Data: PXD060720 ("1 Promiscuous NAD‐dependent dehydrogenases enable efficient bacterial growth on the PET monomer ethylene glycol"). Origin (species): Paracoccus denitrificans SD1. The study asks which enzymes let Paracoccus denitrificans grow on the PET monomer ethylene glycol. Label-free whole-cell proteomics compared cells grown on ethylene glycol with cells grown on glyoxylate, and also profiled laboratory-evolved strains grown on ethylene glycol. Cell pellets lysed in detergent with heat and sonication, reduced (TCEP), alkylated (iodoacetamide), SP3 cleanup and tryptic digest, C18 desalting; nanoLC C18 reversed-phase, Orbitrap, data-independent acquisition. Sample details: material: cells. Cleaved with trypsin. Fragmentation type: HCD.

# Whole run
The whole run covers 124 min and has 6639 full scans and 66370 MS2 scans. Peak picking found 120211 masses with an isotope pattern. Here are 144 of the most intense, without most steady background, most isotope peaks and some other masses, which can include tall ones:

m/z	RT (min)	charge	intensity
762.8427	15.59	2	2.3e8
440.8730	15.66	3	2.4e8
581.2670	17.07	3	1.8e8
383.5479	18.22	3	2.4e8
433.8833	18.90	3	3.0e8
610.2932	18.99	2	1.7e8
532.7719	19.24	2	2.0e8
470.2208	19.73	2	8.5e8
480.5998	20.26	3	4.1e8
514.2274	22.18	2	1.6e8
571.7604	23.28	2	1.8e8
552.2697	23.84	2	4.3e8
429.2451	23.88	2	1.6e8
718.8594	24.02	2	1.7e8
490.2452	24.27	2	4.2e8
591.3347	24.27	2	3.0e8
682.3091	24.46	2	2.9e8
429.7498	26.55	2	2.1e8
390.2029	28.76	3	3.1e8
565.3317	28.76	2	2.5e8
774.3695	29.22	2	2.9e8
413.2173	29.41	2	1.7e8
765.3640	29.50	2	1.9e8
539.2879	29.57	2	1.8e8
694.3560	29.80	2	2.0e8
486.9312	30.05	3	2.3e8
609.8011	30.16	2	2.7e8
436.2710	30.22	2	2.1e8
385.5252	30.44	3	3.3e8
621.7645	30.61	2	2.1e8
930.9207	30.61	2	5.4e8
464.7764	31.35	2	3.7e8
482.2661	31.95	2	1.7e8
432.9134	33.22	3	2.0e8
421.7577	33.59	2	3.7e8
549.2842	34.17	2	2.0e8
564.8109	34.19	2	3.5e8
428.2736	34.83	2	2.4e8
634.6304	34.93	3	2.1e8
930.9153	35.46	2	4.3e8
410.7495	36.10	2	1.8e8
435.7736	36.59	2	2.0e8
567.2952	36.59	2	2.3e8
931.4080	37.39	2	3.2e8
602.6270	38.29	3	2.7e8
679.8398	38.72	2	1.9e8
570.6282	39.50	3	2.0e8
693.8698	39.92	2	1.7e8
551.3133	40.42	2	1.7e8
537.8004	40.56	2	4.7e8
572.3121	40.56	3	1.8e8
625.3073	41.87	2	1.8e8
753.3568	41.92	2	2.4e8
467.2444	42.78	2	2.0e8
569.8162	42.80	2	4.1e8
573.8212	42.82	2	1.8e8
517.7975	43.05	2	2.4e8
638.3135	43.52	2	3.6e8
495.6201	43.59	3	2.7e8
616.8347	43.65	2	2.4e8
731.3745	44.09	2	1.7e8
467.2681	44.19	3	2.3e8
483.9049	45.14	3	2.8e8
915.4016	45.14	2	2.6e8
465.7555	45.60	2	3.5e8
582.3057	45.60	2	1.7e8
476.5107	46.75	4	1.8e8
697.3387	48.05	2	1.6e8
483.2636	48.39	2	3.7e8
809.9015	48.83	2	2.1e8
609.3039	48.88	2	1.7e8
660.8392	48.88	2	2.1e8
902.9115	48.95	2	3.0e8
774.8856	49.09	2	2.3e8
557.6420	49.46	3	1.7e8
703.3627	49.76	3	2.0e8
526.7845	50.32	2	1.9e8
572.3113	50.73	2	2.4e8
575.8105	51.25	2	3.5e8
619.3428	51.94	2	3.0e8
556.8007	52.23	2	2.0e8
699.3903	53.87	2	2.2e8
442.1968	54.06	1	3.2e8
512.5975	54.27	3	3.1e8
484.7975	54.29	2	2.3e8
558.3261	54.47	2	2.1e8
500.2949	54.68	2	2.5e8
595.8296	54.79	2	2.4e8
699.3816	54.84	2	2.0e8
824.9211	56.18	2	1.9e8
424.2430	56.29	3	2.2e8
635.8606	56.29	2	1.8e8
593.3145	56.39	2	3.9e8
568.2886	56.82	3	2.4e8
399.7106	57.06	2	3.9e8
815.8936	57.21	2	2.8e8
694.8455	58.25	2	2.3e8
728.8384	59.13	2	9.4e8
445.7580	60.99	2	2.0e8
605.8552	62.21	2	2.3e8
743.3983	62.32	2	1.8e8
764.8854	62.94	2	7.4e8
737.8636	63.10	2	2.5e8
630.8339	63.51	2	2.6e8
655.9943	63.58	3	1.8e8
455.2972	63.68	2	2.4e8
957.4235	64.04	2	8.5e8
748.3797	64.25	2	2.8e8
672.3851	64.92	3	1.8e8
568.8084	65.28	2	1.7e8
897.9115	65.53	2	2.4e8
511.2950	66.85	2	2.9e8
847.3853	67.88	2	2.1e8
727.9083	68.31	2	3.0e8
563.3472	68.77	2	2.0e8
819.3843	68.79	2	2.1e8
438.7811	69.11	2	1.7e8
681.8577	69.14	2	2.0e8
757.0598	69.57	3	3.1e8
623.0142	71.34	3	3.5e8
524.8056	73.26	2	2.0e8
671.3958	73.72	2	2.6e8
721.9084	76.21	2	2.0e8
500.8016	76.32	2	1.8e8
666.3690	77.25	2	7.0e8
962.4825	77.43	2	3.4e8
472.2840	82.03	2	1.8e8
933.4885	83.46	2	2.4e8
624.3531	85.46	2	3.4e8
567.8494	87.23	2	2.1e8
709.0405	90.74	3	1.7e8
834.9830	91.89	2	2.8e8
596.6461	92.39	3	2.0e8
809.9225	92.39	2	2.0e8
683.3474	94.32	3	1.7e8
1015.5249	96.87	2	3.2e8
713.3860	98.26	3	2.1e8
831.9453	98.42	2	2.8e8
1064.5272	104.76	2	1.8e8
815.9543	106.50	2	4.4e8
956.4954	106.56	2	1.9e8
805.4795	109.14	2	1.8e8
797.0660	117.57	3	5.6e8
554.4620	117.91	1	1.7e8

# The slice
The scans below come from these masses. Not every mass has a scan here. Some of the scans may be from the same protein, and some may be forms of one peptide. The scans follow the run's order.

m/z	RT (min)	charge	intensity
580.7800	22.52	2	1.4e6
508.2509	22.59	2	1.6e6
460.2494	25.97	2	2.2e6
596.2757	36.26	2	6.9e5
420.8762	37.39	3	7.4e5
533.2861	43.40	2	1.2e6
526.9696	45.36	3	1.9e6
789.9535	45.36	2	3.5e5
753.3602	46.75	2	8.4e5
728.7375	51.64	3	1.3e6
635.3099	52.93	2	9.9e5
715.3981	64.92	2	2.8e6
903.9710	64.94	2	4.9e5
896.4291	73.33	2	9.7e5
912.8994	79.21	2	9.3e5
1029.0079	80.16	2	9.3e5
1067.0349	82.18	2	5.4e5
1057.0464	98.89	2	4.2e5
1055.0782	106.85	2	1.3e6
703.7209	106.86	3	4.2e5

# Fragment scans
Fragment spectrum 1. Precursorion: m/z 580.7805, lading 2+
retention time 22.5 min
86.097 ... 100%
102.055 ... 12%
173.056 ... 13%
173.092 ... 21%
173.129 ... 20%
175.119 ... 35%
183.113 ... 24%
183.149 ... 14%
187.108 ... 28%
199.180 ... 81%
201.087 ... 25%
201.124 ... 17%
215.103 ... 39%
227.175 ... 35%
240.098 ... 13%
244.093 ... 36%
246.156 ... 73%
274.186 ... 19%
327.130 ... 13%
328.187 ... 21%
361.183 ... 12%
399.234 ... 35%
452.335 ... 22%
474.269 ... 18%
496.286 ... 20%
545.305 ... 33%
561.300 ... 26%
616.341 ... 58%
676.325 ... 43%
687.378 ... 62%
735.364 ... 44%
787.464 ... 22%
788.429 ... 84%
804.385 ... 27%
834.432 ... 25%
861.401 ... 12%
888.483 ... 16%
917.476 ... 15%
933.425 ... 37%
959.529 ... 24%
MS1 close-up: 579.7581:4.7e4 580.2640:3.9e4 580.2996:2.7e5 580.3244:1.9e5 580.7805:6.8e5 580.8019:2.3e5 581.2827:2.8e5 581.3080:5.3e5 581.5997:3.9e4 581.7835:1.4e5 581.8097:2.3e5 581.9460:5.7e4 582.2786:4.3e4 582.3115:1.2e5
Possible sequences: {"GDAETAAALDAR": "almost certain, 99%"}
Explained peaks: 86.097 Imm-L/I | 788.429 y8 | 246.156 y2 | 687.378 y7 | 616.341 y6 | 244.093 b3 | 175.119 y1 | 545.305 y5 | 201.087 AE internal | 173.092 TA internal | 474.269 y4 | 917.476 y9 | 173.056 b2 | 102.055 Imm-E | 361.183 y3
Looks chimeric with: LLEQDGTEVR/2 at m/z 580.30, with 227.175 b2 | 274.186 y2 | 561.300 y5 | 676.325 y6 | 804.385 y7 | 933.425 y8

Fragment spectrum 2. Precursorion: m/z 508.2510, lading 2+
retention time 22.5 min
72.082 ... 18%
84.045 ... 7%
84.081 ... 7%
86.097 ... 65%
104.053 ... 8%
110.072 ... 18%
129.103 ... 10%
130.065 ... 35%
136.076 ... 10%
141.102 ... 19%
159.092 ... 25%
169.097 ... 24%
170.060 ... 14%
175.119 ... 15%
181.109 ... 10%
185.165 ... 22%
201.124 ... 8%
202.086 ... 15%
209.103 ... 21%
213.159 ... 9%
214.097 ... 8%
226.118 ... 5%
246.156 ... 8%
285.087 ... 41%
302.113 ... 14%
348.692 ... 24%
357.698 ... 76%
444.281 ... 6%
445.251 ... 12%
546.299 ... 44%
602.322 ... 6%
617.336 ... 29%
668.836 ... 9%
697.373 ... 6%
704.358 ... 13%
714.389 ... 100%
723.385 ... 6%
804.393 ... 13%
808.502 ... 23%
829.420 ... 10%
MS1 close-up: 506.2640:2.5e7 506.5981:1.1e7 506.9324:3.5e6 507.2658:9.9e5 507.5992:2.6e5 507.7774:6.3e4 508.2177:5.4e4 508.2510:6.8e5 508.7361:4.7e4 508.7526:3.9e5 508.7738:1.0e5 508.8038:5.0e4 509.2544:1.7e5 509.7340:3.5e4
Possible sequences: {"WDPATAQAR": "almost certain, 99%"}
Explained peaks: 714.389 y7 | 357.698 y7++ | 546.299 y5 | 617.336 y6 | 159.092 Imm-W | 348.692 y7-H2O++ | 169.097 PA internal | 141.102 PA-CO internal | 175.119 y1 | 302.113 b2 | 445.251 y4 | 829.420 y8 | 246.156 y2 | 84.045 Imm-Q-NH3

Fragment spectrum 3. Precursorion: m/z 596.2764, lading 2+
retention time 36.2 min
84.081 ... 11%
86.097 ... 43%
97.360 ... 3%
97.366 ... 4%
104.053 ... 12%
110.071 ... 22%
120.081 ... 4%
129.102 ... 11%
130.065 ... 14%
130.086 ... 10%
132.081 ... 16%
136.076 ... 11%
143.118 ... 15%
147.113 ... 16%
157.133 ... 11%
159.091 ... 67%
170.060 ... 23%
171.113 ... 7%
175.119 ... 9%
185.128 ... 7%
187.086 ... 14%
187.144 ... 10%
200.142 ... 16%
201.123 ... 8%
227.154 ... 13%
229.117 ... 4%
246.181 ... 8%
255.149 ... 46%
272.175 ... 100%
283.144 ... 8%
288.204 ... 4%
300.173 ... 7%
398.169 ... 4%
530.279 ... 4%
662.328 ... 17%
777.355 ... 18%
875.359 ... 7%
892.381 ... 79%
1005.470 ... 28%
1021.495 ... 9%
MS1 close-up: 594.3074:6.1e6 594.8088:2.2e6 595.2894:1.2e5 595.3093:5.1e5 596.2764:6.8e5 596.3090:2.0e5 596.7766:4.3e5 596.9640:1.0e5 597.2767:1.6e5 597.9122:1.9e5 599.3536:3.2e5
Possible sequences: {"WIDDGNNMVK": "almost certain, 99%"}
Explained peaks: 272.175 a2 | 892.381 y8 | 159.091 Imm-W | 86.097 Imm-L/I | 1005.470 y9 | 777.355 y7 | 662.328 y6 | 147.113 y1 | 104.053 Imm-M | 84.081 Imm-K-NH3 | 129.102 y1-H2O | 130.086 y1-NH3 | 246.181 y2 | 201.123 ID-CO internal | 875.359 y8-NH3 | 300.173 b2 | 229.117 ID internal

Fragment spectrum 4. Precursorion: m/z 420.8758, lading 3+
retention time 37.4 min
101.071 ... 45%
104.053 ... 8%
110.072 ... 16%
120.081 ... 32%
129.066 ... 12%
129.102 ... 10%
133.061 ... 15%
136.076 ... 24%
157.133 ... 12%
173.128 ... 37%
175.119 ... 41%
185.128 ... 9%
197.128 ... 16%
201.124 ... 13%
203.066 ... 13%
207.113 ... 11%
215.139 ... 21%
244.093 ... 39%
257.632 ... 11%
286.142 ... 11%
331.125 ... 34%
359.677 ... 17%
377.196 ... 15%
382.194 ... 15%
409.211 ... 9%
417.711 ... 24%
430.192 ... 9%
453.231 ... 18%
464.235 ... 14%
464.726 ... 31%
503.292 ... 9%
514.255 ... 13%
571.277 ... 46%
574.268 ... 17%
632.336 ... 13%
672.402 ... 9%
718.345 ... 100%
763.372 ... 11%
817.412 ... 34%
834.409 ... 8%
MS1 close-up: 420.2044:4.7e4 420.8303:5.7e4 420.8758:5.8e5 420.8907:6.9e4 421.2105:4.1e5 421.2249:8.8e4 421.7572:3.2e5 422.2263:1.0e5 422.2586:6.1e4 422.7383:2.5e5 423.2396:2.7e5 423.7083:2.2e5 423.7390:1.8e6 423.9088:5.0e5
Possible sequences: {"LSDQVFGHAMR": "almost certain, 99%"}
Explained peaks: 718.345 y6 | 571.277 y5 | 101.071 Imm-Q | 175.119 y1 | 244.093 DQ internal | 173.128 a2 | 331.125 SDQ internal | 817.412 y7 | 120.081 Imm-F | 464.726 y8-NH3++ | 574.268 y10++ | 359.677 y6++ | 110.072 Imm-H | 377.196 y3 | 514.255 y4 | 201.124 b2 | 203.066 SD internal | 257.632 y4++ | 286.142 y5++ | 409.211 y7++ | 430.192 SDQV internal | 104.053 Imm-M
Looks chimeric with: EILAAMEEAKR/3 at m/z 420.89, with 503.292 y4 | 632.336 y5 | 763.372 y6 | 834.409 y7

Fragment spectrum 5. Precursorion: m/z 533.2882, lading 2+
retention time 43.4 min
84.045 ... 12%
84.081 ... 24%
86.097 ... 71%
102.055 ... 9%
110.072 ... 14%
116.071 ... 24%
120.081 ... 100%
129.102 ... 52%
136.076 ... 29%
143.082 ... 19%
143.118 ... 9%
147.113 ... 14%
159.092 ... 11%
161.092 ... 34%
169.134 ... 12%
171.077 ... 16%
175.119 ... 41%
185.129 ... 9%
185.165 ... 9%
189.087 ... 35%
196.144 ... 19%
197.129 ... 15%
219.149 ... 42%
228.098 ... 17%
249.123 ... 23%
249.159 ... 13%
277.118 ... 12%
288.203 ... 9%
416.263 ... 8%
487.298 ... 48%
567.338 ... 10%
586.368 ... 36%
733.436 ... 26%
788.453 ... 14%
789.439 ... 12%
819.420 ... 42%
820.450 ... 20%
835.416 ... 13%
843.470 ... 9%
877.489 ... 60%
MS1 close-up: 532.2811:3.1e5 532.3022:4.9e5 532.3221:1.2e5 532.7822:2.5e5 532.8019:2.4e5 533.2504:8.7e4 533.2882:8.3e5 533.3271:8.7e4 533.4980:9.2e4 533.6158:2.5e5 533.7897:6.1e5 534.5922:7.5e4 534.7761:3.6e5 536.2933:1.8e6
Possible sequences: {"STGSFVAQLR": "almost certain, 99%"}
Explained peaks: 120.081 Imm-F | 86.097 Imm-L/I | 877.489 y8 | 487.298 y4 | 175.119 y1 | 586.368 y5 | 189.087 b2 | 161.092 a2 | 733.436 y6 | 228.098 b3-H2O | 171.077 b2-H2O | 84.045 Imm-Q-NH3 | 288.203 y2 | 416.263 y3

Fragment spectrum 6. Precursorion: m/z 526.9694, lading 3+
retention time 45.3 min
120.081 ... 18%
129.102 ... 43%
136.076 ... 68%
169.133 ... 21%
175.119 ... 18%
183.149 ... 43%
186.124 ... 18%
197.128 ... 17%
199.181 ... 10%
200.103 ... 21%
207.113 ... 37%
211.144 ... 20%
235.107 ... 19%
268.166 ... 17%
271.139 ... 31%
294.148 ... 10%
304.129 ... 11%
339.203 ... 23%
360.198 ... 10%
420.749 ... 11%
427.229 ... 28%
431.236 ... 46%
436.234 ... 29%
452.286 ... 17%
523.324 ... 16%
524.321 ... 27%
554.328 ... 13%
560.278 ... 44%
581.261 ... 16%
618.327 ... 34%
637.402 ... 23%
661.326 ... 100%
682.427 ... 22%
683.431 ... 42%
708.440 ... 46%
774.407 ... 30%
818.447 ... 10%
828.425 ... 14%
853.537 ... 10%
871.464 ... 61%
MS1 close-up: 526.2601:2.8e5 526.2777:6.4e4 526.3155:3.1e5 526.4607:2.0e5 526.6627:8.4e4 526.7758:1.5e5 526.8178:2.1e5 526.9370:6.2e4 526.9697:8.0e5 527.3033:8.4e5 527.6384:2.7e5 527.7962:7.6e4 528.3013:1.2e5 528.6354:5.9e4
Possible sequences: {"GKPVAALAPLTEAQGR": "almost certain, 99%"}
Explained peaks: 661.326 y6 | 871.464 y8 | 708.440 b8 | 431.236 y4 | 560.278 y5 | 183.149 PL-CO internal | 774.407 y7 | 436.234 y8++ | 427.229 y8-H2O++ | 524.321 b6 | 637.402 b7 | 339.203 PVAA internal | 200.103 AQ internal | 169.133 PV-CO internal | 211.144 PL internal | 186.124 b2 | 175.119 y1 | 268.166 PVA internal | 452.286 PVAAL internal | 197.128 PV internal | 523.324 PVAALA internal | 360.198 y3

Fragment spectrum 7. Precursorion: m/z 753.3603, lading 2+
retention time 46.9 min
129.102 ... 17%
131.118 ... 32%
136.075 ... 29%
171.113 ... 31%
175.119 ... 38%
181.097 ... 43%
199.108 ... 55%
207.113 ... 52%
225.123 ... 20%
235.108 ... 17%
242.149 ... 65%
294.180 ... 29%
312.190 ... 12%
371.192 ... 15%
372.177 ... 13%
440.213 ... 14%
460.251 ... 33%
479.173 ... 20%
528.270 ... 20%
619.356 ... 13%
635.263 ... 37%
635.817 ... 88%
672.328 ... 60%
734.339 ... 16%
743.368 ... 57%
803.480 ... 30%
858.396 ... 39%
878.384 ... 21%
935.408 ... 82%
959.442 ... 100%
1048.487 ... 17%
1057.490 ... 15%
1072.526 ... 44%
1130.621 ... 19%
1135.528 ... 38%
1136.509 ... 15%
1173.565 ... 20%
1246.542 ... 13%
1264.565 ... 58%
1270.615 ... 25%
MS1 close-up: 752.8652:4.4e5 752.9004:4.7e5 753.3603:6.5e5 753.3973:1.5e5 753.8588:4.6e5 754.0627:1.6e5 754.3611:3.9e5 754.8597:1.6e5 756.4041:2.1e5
Possible sequences: {"AYPTITDAPDGIDR picked at isotope +1": "highly likely, 90%"}
Explained peaks: 959.442 y9 | 635.817 y12++ | 672.328 y6 | 743.368 y7 | 199.108 PT internal | 207.113 a2 | 1072.526 y10 | 181.097 PT-H2O internal | 858.396 y8 | 175.119 y1 | 460.251 y4 | 171.113 GI internal | 294.180 PTI-H2O internal | 136.075 Imm-Y | 1270.615 y12 | 1173.565 y11 | 528.270 PTITD internal | 235.108 b2 | 312.190 PTI internal

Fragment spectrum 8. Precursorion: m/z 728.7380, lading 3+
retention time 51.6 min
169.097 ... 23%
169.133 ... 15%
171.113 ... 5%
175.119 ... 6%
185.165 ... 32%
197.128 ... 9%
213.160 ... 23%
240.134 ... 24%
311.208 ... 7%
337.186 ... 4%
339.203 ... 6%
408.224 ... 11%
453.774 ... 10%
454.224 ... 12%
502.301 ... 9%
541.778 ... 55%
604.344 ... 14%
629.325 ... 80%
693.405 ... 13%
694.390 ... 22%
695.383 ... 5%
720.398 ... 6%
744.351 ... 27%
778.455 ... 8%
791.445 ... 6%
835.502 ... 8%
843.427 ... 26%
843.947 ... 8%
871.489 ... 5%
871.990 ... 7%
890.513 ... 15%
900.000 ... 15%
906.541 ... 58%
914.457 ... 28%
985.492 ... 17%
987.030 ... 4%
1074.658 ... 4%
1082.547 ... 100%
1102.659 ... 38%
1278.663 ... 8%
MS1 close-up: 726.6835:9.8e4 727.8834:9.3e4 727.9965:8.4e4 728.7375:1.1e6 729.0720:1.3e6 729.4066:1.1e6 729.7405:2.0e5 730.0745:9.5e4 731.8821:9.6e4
Possible sequences: {"LVTGKPPAAAPVPAAVDPVREE": "highly likely, 90%"}
Explained peaks: 1082.547 y10 | 629.325 y5 | 906.541 b10 | 541.778 y10++ | 1102.659 b12 | 185.165 a2 | 914.457 y8 | 744.351 y6 | 843.427 y7 | 240.134 PAA internal | 213.160 b2 | 169.097 PA internal | 985.492 y9 | 169.133 PV-CO internal | 408.224 PPAAA internal | 453.774 b10++ | 502.301 b11++ | 197.128 PV internal | 835.502 b9 | 1278.663 y12 | 339.203 AAPV internal | 171.113 AV internal | 337.186 PPAA internal

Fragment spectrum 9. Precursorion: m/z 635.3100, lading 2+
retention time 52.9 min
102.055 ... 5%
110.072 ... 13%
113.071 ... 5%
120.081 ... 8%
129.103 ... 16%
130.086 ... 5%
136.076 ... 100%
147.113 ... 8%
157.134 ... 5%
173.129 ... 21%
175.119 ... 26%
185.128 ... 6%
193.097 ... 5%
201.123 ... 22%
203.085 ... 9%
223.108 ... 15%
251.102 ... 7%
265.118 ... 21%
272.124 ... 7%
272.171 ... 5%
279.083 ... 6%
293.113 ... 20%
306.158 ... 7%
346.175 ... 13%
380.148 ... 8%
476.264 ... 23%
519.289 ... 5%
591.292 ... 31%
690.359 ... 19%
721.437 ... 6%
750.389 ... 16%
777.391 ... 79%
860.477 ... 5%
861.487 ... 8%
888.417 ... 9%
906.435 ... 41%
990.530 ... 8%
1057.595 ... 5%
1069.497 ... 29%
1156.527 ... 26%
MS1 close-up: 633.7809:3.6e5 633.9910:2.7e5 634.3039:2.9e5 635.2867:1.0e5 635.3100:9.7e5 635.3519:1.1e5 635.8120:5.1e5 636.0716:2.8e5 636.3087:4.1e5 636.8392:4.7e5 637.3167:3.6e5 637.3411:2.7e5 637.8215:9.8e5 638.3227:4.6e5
Possible sequences: {"LSYESVDAVMR": "almost certain, 99%"}
Explained peaks: 136.076 Imm-Y | 777.391 y7 | 906.435 y8 | 591.292 y5 | 1069.497 y9 | 175.119 y1 | 1156.527 y10 | 476.264 y4 | 201.123 b2 | 173.129 a2 | 265.118 YE-CO internal | 293.113 YE internal | 690.359 y6 | 223.108 SY-CO internal | 346.175 b3-H2O | 888.417 y8-H2O | 380.148 SYE internal | 251.102 SY internal | 306.158 y2 | 102.055 Imm-E

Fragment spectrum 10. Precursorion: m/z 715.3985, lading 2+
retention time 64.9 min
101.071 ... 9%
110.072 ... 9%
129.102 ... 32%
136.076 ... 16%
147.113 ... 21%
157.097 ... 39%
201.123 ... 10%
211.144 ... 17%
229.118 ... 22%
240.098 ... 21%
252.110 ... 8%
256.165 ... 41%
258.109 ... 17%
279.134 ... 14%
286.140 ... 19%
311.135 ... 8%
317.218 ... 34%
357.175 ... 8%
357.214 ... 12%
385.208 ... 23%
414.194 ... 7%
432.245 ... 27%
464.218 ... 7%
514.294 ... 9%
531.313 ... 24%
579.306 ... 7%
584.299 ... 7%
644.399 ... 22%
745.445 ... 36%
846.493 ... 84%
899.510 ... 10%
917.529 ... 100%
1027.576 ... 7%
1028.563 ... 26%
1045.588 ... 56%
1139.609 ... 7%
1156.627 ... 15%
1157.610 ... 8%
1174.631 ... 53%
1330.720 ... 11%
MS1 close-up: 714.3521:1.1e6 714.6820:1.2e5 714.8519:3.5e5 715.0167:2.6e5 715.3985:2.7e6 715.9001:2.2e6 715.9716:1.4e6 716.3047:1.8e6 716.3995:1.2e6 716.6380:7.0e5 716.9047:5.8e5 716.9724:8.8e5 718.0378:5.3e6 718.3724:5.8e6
Possible sequences: {"VGVEQATTLVDGLK": "almost certain, 99%"}
Explained peaks: 917.529 y9 | 846.493 y8 | 1045.588 y10 | 1174.631 y11 | 256.165 b3 | 157.097 b2 | 745.445 y7 | 317.218 y3 | 129.102 a2 | 432.245 y4 | 1028.563 y10-NH3 | 531.313 y5 | 385.208 b4 | 229.118 VE internal | 644.399 y6 | 240.098 EQ-H2O internal | 147.113 y1 | 286.140 GVE internal | 258.109 EQ internal | 1156.627 y11-H2O | 357.214 a4 | 1330.720 y13 | 201.123 VE-CO internal | 101.071 Imm-Q | 357.175 VEQ internal | 1157.610 y11-NH3 | 584.299 b6 | 579.306 y11-NH3++ | 1027.576 y10-H2O

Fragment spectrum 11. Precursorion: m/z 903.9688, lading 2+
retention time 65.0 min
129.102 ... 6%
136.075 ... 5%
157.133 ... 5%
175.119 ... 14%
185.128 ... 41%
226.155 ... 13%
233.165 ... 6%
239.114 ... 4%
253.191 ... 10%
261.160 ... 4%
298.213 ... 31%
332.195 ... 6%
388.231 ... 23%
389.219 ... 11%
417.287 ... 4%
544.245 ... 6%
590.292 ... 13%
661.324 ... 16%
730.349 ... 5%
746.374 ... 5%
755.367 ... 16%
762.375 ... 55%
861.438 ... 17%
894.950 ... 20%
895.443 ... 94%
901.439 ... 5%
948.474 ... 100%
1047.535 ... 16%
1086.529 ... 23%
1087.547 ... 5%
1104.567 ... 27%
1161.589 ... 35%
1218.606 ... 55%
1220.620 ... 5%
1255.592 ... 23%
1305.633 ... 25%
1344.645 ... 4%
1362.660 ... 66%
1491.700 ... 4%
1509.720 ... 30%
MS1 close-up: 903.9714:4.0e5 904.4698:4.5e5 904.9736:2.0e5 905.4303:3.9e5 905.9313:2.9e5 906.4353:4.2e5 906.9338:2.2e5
Possible sequences: {"LAIFGSGGGVSVTASDAAAR": "almost certain, 99%"}
Explained peaks: 948.474 y10 | 895.443 precursor-NH3++ | 1362.660 y16 | 1218.606 y14 | 762.375 y8 | 185.128 b2 | 1161.589 y13 | 298.213 b3 | 1509.720 y17 | 1104.567 y12 | 1305.633 y15 | 388.231 y4 | 894.950 precursor-H2O++ | 861.438 y9 | 1047.535 y11 | 661.324 y7 | 755.367 y17++ | 175.119 y1 | 590.292 y6 | 389.219 AIFG internal | 233.165 IF-CO internal | 332.195 AIF internal | 157.133 a2 | 1087.547 y12-NH3 | 746.374 y17-H2O++ | 261.160 IF internal | 1344.645 y16-H2O | 1491.700 y17-H2O

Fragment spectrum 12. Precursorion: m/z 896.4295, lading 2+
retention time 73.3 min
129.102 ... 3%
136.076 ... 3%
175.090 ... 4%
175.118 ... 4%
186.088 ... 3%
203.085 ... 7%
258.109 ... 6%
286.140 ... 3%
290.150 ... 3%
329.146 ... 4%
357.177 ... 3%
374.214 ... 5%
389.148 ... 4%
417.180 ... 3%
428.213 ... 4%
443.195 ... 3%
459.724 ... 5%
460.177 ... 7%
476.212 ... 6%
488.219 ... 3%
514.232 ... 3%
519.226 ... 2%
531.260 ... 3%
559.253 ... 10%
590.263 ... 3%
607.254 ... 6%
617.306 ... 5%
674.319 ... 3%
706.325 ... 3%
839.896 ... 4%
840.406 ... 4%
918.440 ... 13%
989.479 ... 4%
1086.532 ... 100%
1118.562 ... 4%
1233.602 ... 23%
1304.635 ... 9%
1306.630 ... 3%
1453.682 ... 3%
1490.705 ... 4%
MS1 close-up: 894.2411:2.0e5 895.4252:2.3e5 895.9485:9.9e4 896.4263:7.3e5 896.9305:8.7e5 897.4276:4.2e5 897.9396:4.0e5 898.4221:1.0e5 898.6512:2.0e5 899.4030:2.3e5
Possible sequences: {"AMVDAAFPAPFAGGDAAGR": "almost certain, 99%"}
Explained peaks: 1086.532 y12 | 1233.602 y13 | 918.440 y10 | 559.253 b6 | 1304.635 y14 | 203.085 b2 | 258.109 DAA internal | 374.214 y4 | 617.306 y13++ | 459.724 y10++ | 989.479 y11 | 175.090 a2 | 175.118 y1 | 1490.705 y16 | 186.088 AGG internal | 488.219 b5 | 531.260 a6 | 417.180 b4 | 674.319 y8 | 706.325 b7 | 290.150 AAF internal | 286.140 VDA internal | 357.177 VDAA internal

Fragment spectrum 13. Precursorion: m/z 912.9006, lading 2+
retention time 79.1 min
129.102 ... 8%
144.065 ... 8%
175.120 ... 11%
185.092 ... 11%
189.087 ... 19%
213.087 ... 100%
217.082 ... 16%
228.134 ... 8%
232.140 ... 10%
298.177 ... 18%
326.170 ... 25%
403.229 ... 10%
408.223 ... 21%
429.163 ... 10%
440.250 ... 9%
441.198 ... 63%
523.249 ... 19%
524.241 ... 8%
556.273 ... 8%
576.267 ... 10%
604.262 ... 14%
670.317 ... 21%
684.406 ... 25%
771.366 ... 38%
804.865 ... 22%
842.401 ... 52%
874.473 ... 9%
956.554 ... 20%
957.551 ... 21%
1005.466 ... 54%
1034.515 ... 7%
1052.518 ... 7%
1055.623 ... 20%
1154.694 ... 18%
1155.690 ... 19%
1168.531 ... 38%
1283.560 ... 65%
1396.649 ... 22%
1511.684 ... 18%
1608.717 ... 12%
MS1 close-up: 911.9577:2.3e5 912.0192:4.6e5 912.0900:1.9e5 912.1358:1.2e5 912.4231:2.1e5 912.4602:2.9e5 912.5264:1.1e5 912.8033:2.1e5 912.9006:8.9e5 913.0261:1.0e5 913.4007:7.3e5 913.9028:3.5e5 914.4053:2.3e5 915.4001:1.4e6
Possible sequences: {"DTPDIDYYATFDNFK": "almost certain, 99%"}
Explained peaks: 213.087 PD internal | 1283.560 y10 | 441.198 PDID internal | 1005.466 y8 | 842.401 y7 | 771.366 y6 | 1168.531 y9 | 326.170 PDI internal | 804.865 y13++ | 1396.649 y11 | 670.317 y5 | 408.223 y3 | 189.087 a2 | 523.249 y4 | 1511.684 y12 | 217.082 b2 | 604.262 PDIDY internal | 1608.717 y13 | 185.092 PD-CO internal | 429.163 b4 | 129.102 y1-H2O | 524.241 b5-H2O

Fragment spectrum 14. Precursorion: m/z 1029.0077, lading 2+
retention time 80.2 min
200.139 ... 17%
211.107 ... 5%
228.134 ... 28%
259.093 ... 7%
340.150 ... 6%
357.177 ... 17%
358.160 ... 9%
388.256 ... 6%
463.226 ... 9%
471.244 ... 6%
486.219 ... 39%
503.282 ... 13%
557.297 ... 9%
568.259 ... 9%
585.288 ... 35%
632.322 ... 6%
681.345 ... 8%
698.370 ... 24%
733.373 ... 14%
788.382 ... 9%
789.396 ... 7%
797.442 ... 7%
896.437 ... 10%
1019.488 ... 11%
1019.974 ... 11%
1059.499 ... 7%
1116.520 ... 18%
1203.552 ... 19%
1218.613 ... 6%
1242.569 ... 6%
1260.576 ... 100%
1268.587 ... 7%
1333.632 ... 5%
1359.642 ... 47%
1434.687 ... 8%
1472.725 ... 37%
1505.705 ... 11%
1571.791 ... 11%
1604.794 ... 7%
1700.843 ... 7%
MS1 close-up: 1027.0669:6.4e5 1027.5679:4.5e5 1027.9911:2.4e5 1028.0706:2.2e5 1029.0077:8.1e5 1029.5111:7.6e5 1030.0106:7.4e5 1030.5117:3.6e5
Possible sequences: {"NLEEVLVGSGYYTEDQLK": "almost certain, 99%"}
Explained peaks: 1260.576 y11 | 1359.642 y12 | 486.219 b4 | 1472.725 y13 | 585.288 b5 | 228.134 b2 | 698.370 b6 | 1203.552 y10 | 1116.520 y9 | 200.139 a2 | 357.177 b3 | 733.373 y6 | 503.282 y4 | 1571.791 y14 | 896.437 y7 | 568.259 b5-NH3 | 358.160 EEV internal | 681.345 b6-NH3 | 797.442 b7 | 1700.843 y15 | 259.093 EE internal | 1059.499 y8 | 1242.569 y11-H2O | 632.322 y5 | 388.256 y3 | 471.244 LEEV internal | 340.150 b3-NH3 | 211.107 b2-NH3

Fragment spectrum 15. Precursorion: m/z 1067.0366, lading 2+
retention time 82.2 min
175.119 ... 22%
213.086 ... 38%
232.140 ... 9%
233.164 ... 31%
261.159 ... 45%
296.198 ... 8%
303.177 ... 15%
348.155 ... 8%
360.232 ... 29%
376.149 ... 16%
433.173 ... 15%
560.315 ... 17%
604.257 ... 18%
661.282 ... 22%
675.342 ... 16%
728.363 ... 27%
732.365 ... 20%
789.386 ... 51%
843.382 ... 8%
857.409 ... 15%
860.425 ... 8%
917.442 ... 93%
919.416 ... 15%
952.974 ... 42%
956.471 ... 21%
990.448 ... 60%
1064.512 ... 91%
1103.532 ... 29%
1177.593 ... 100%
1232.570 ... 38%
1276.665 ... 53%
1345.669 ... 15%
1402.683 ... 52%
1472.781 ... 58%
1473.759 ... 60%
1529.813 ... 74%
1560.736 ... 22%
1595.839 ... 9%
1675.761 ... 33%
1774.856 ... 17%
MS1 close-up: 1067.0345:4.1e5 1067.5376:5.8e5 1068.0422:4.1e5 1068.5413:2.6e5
Possible sequences: {"IDPDYGPVVLFGAGGSGVEQR": "almost certain, 99%"}
Explained peaks: 1177.593 y12 | 917.442 y10 | 1064.512 y11 | 1529.813 y16 | 1472.781 y15 | 1276.665 y13 | 789.386 y8 | 261.159 LF internal | 952.974 y19++ | 213.086 DP internal | 233.164 LF-CO internal | 661.282 b6 | 175.119 y1 | 956.471 b9 | 732.365 y7 | 604.257 b5 | 376.149 PDY internal | 675.342 y6 | 303.177 y2 | 433.173 PDYG internal | 857.409 b8 | 296.198 PVV internal | 860.425 y9

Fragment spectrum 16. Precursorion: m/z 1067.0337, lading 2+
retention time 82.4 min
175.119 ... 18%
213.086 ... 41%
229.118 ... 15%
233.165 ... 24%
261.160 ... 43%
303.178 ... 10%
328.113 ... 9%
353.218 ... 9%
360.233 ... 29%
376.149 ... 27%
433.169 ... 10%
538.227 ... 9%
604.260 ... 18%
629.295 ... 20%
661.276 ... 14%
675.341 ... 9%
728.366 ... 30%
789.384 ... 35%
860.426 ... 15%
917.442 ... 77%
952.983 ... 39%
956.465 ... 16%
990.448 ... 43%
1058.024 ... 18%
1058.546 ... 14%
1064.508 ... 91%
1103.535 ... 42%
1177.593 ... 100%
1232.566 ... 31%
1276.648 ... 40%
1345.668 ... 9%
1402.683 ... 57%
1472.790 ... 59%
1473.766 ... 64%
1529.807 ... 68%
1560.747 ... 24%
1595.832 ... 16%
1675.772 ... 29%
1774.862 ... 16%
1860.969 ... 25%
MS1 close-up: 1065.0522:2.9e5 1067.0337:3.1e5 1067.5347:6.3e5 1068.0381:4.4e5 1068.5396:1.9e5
The same precursor as scan 15 and at about the same time. Recurring here: that scan's y9, y10, y11, y12, y13, y15, y16 and y19++.
Possible sequences: {"IDPDYGPVVLFGAGGSGVEQR": "almost certain, 99%"}
Explained peaks: 1177.593 y12 | 1064.508 y11 | 917.442 y10 | 1529.807 y16 | 1472.790 y15 | 261.160 LF internal | 213.086 DP internal | 1276.648 y13 | 952.983 y19++ | 789.384 y8 | 376.149 PDY internal | 233.165 LF-CO internal | 629.295 PDYGPV internal | 1058.024 precursor-H2O++ | 604.260 b5 | 175.119 y1 | 956.465 b9 | 229.118 b2 | 860.426 y9 | 661.276 b6 | 303.178 y2 | 433.169 PDYG internal | 353.218 GPVV internal | 675.341 y6 | 328.113 DPD internal

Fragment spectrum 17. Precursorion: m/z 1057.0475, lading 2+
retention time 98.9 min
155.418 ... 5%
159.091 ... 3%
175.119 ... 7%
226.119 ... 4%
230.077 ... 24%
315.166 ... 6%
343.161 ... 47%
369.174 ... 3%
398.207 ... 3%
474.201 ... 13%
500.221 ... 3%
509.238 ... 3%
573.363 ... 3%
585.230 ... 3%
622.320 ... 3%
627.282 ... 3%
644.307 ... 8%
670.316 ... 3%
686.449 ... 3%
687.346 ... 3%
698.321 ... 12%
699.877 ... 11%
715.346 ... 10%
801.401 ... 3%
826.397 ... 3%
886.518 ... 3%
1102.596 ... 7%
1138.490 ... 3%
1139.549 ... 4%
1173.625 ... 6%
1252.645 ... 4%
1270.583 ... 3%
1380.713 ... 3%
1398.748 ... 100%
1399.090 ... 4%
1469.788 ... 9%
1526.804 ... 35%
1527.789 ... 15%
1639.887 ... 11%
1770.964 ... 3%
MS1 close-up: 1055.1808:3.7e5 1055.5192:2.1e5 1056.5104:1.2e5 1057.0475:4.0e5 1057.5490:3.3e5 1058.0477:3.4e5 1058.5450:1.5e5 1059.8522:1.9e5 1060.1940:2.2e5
Possible sequences: {"DNLMLGAPQATDAEILEALK": "almost certain, 99%"}
Explained peaks: 1398.748 y13 | 343.161 b3 | 1526.804 y15 | 230.077 b2 | 474.201 b4 | 698.321 b7-NH3 | 699.877 y13++ | 1639.887 y16 | 715.346 b7 | 1469.788 y14 | 644.307 b6 | 1102.596 y10 | 1173.625 y11 | 315.166 a3 | 226.119 PQ internal | 627.282 b6-NH3 | 687.346 a7 | 886.518 y8 | 686.449 y6 | 573.363 y5 | 398.207 PQAT internal

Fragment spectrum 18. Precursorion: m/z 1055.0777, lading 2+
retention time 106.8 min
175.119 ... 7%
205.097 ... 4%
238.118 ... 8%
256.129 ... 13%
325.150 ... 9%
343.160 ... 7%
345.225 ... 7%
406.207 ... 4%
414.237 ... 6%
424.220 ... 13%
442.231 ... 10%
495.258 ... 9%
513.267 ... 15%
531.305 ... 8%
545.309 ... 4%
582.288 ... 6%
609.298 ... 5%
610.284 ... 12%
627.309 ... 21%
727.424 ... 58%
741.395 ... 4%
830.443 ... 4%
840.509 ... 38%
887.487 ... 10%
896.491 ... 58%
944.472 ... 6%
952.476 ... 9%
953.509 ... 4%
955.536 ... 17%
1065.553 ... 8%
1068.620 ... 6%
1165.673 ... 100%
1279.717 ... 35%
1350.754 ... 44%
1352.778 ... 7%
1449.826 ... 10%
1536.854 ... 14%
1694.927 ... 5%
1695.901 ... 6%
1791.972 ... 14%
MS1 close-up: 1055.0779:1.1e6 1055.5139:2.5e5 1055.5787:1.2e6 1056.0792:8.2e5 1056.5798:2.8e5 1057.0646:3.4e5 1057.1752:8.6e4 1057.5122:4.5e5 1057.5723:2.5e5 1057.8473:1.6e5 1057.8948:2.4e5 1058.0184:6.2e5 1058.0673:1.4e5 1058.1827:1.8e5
Possible sequences: {"FGIPGTSVANPIDIPVWGLR": "almost certain, 99%"}
Explained peaks: 1165.673 y10 | 896.491 y17++ | 727.424 y6 | 1350.754 y12 | 840.509 y7 | 1279.717 y11 | 955.536 y8 | 513.267 PGTSVA internal | 1536.854 y14 | 1791.972 y17 | 256.129 PGT internal | 887.487 y17-H2O++ | 442.231 PGTSV internal | 1449.826 y13 | 238.118 PGT-H2O internal | 531.305 y4 | 345.225 y3 | 343.160 PGTS internal | 175.119 y1 | 1068.620 y9 | 1694.927 y16 | 205.097 b2 | 830.443 b9 | 741.395 b8-H2O

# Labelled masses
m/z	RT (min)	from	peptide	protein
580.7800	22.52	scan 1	GDAETAAALDAR	CoA-binding domain protein (A1BC12)
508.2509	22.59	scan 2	WDPATAQAR	Multiple monosaccharide-binding protein (A1B5N5)
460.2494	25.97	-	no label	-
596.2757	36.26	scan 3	WIDDGNNMVK	Multiple monosaccharide-binding protein (A1B5N5)
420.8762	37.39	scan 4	LSDQVFGHAMR	ABC transporter related protein (A1B4Q7)
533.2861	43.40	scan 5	STGSFVAQLR	ABC transporter related protein (A1B4Q7)
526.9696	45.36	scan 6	GKPVAALAPLTEAQGR	CoA-binding domain protein (A1BC12)
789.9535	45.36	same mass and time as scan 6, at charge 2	GKPVAALAPLTEAQGR	CoA-binding domain protein (A1BC12)
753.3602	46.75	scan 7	AYPTITDAPDGIDR picked at isotope +1	CoA-binding domain protein (A1BC12)
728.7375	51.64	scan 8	LVTGKPPAAAPVPAAVDPVREE	ABC transporter related protein (A1B4Q7)
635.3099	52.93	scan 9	LSYESVDAVMR	ABC transporter related protein (A1B4Q7)
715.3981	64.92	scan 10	VGVEQATTLVDGLK	Multiple monosaccharide-binding protein (A1B5N5)
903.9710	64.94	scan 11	LAIFGSGGGVSVTASDAAAR	CoA-binding domain protein (A1BC12)
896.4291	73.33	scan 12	AMVDAAFPAPFAGGDAAGR	CoA-binding domain protein (A1BC12)
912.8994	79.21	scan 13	DTPDIDYYATFDNFK	Multiple monosaccharide-binding protein (A1B5N5)
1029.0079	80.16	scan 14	NLEEVLVGSGYYTEDQLK	Multiple monosaccharide-binding protein (A1B5N5)
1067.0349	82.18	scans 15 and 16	IDPDYGPVVLFGAGGSGVEQR	CoA-binding domain protein (A1BC12)
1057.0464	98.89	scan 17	DNLMLGAPQATDAEILEALK	ABC transporter related protein (A1B4Q7)
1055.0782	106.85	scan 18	FGIPGTSVANPIDIPVWGLR	CoA-binding domain protein (A1BC12)
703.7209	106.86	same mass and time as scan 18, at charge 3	FGIPGTSVANPIDIPVWGLR	CoA-binding domain protein (A1BC12)

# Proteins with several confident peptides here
- Scans 1, 6, 7, 11, 12, 15, 16 and 18: 7 peptides of CoA-binding domain protein (Pden_4996, A1BC12). These scans cover residues 109-164, 219-230, 290-303, 533-552 and 571-590 of its 705 residues.
- Scans 2, 3, 10, 13 and 14: 5 peptides of Multiple monosaccharide-binding protein (Pden_2745, A1B5N5). These scans cover residues 41-50, 119-147, 207-215 and 337-354 of its 354 residues.
- Scans 4, 5, 8, 9 and 17: 5 peptides of ABC transporter related protein (Pden_2413, A1B4Q7). These scans cover residues 261-271, 280-289, 472-482, 597-616 and 744-765 of its 765 residues.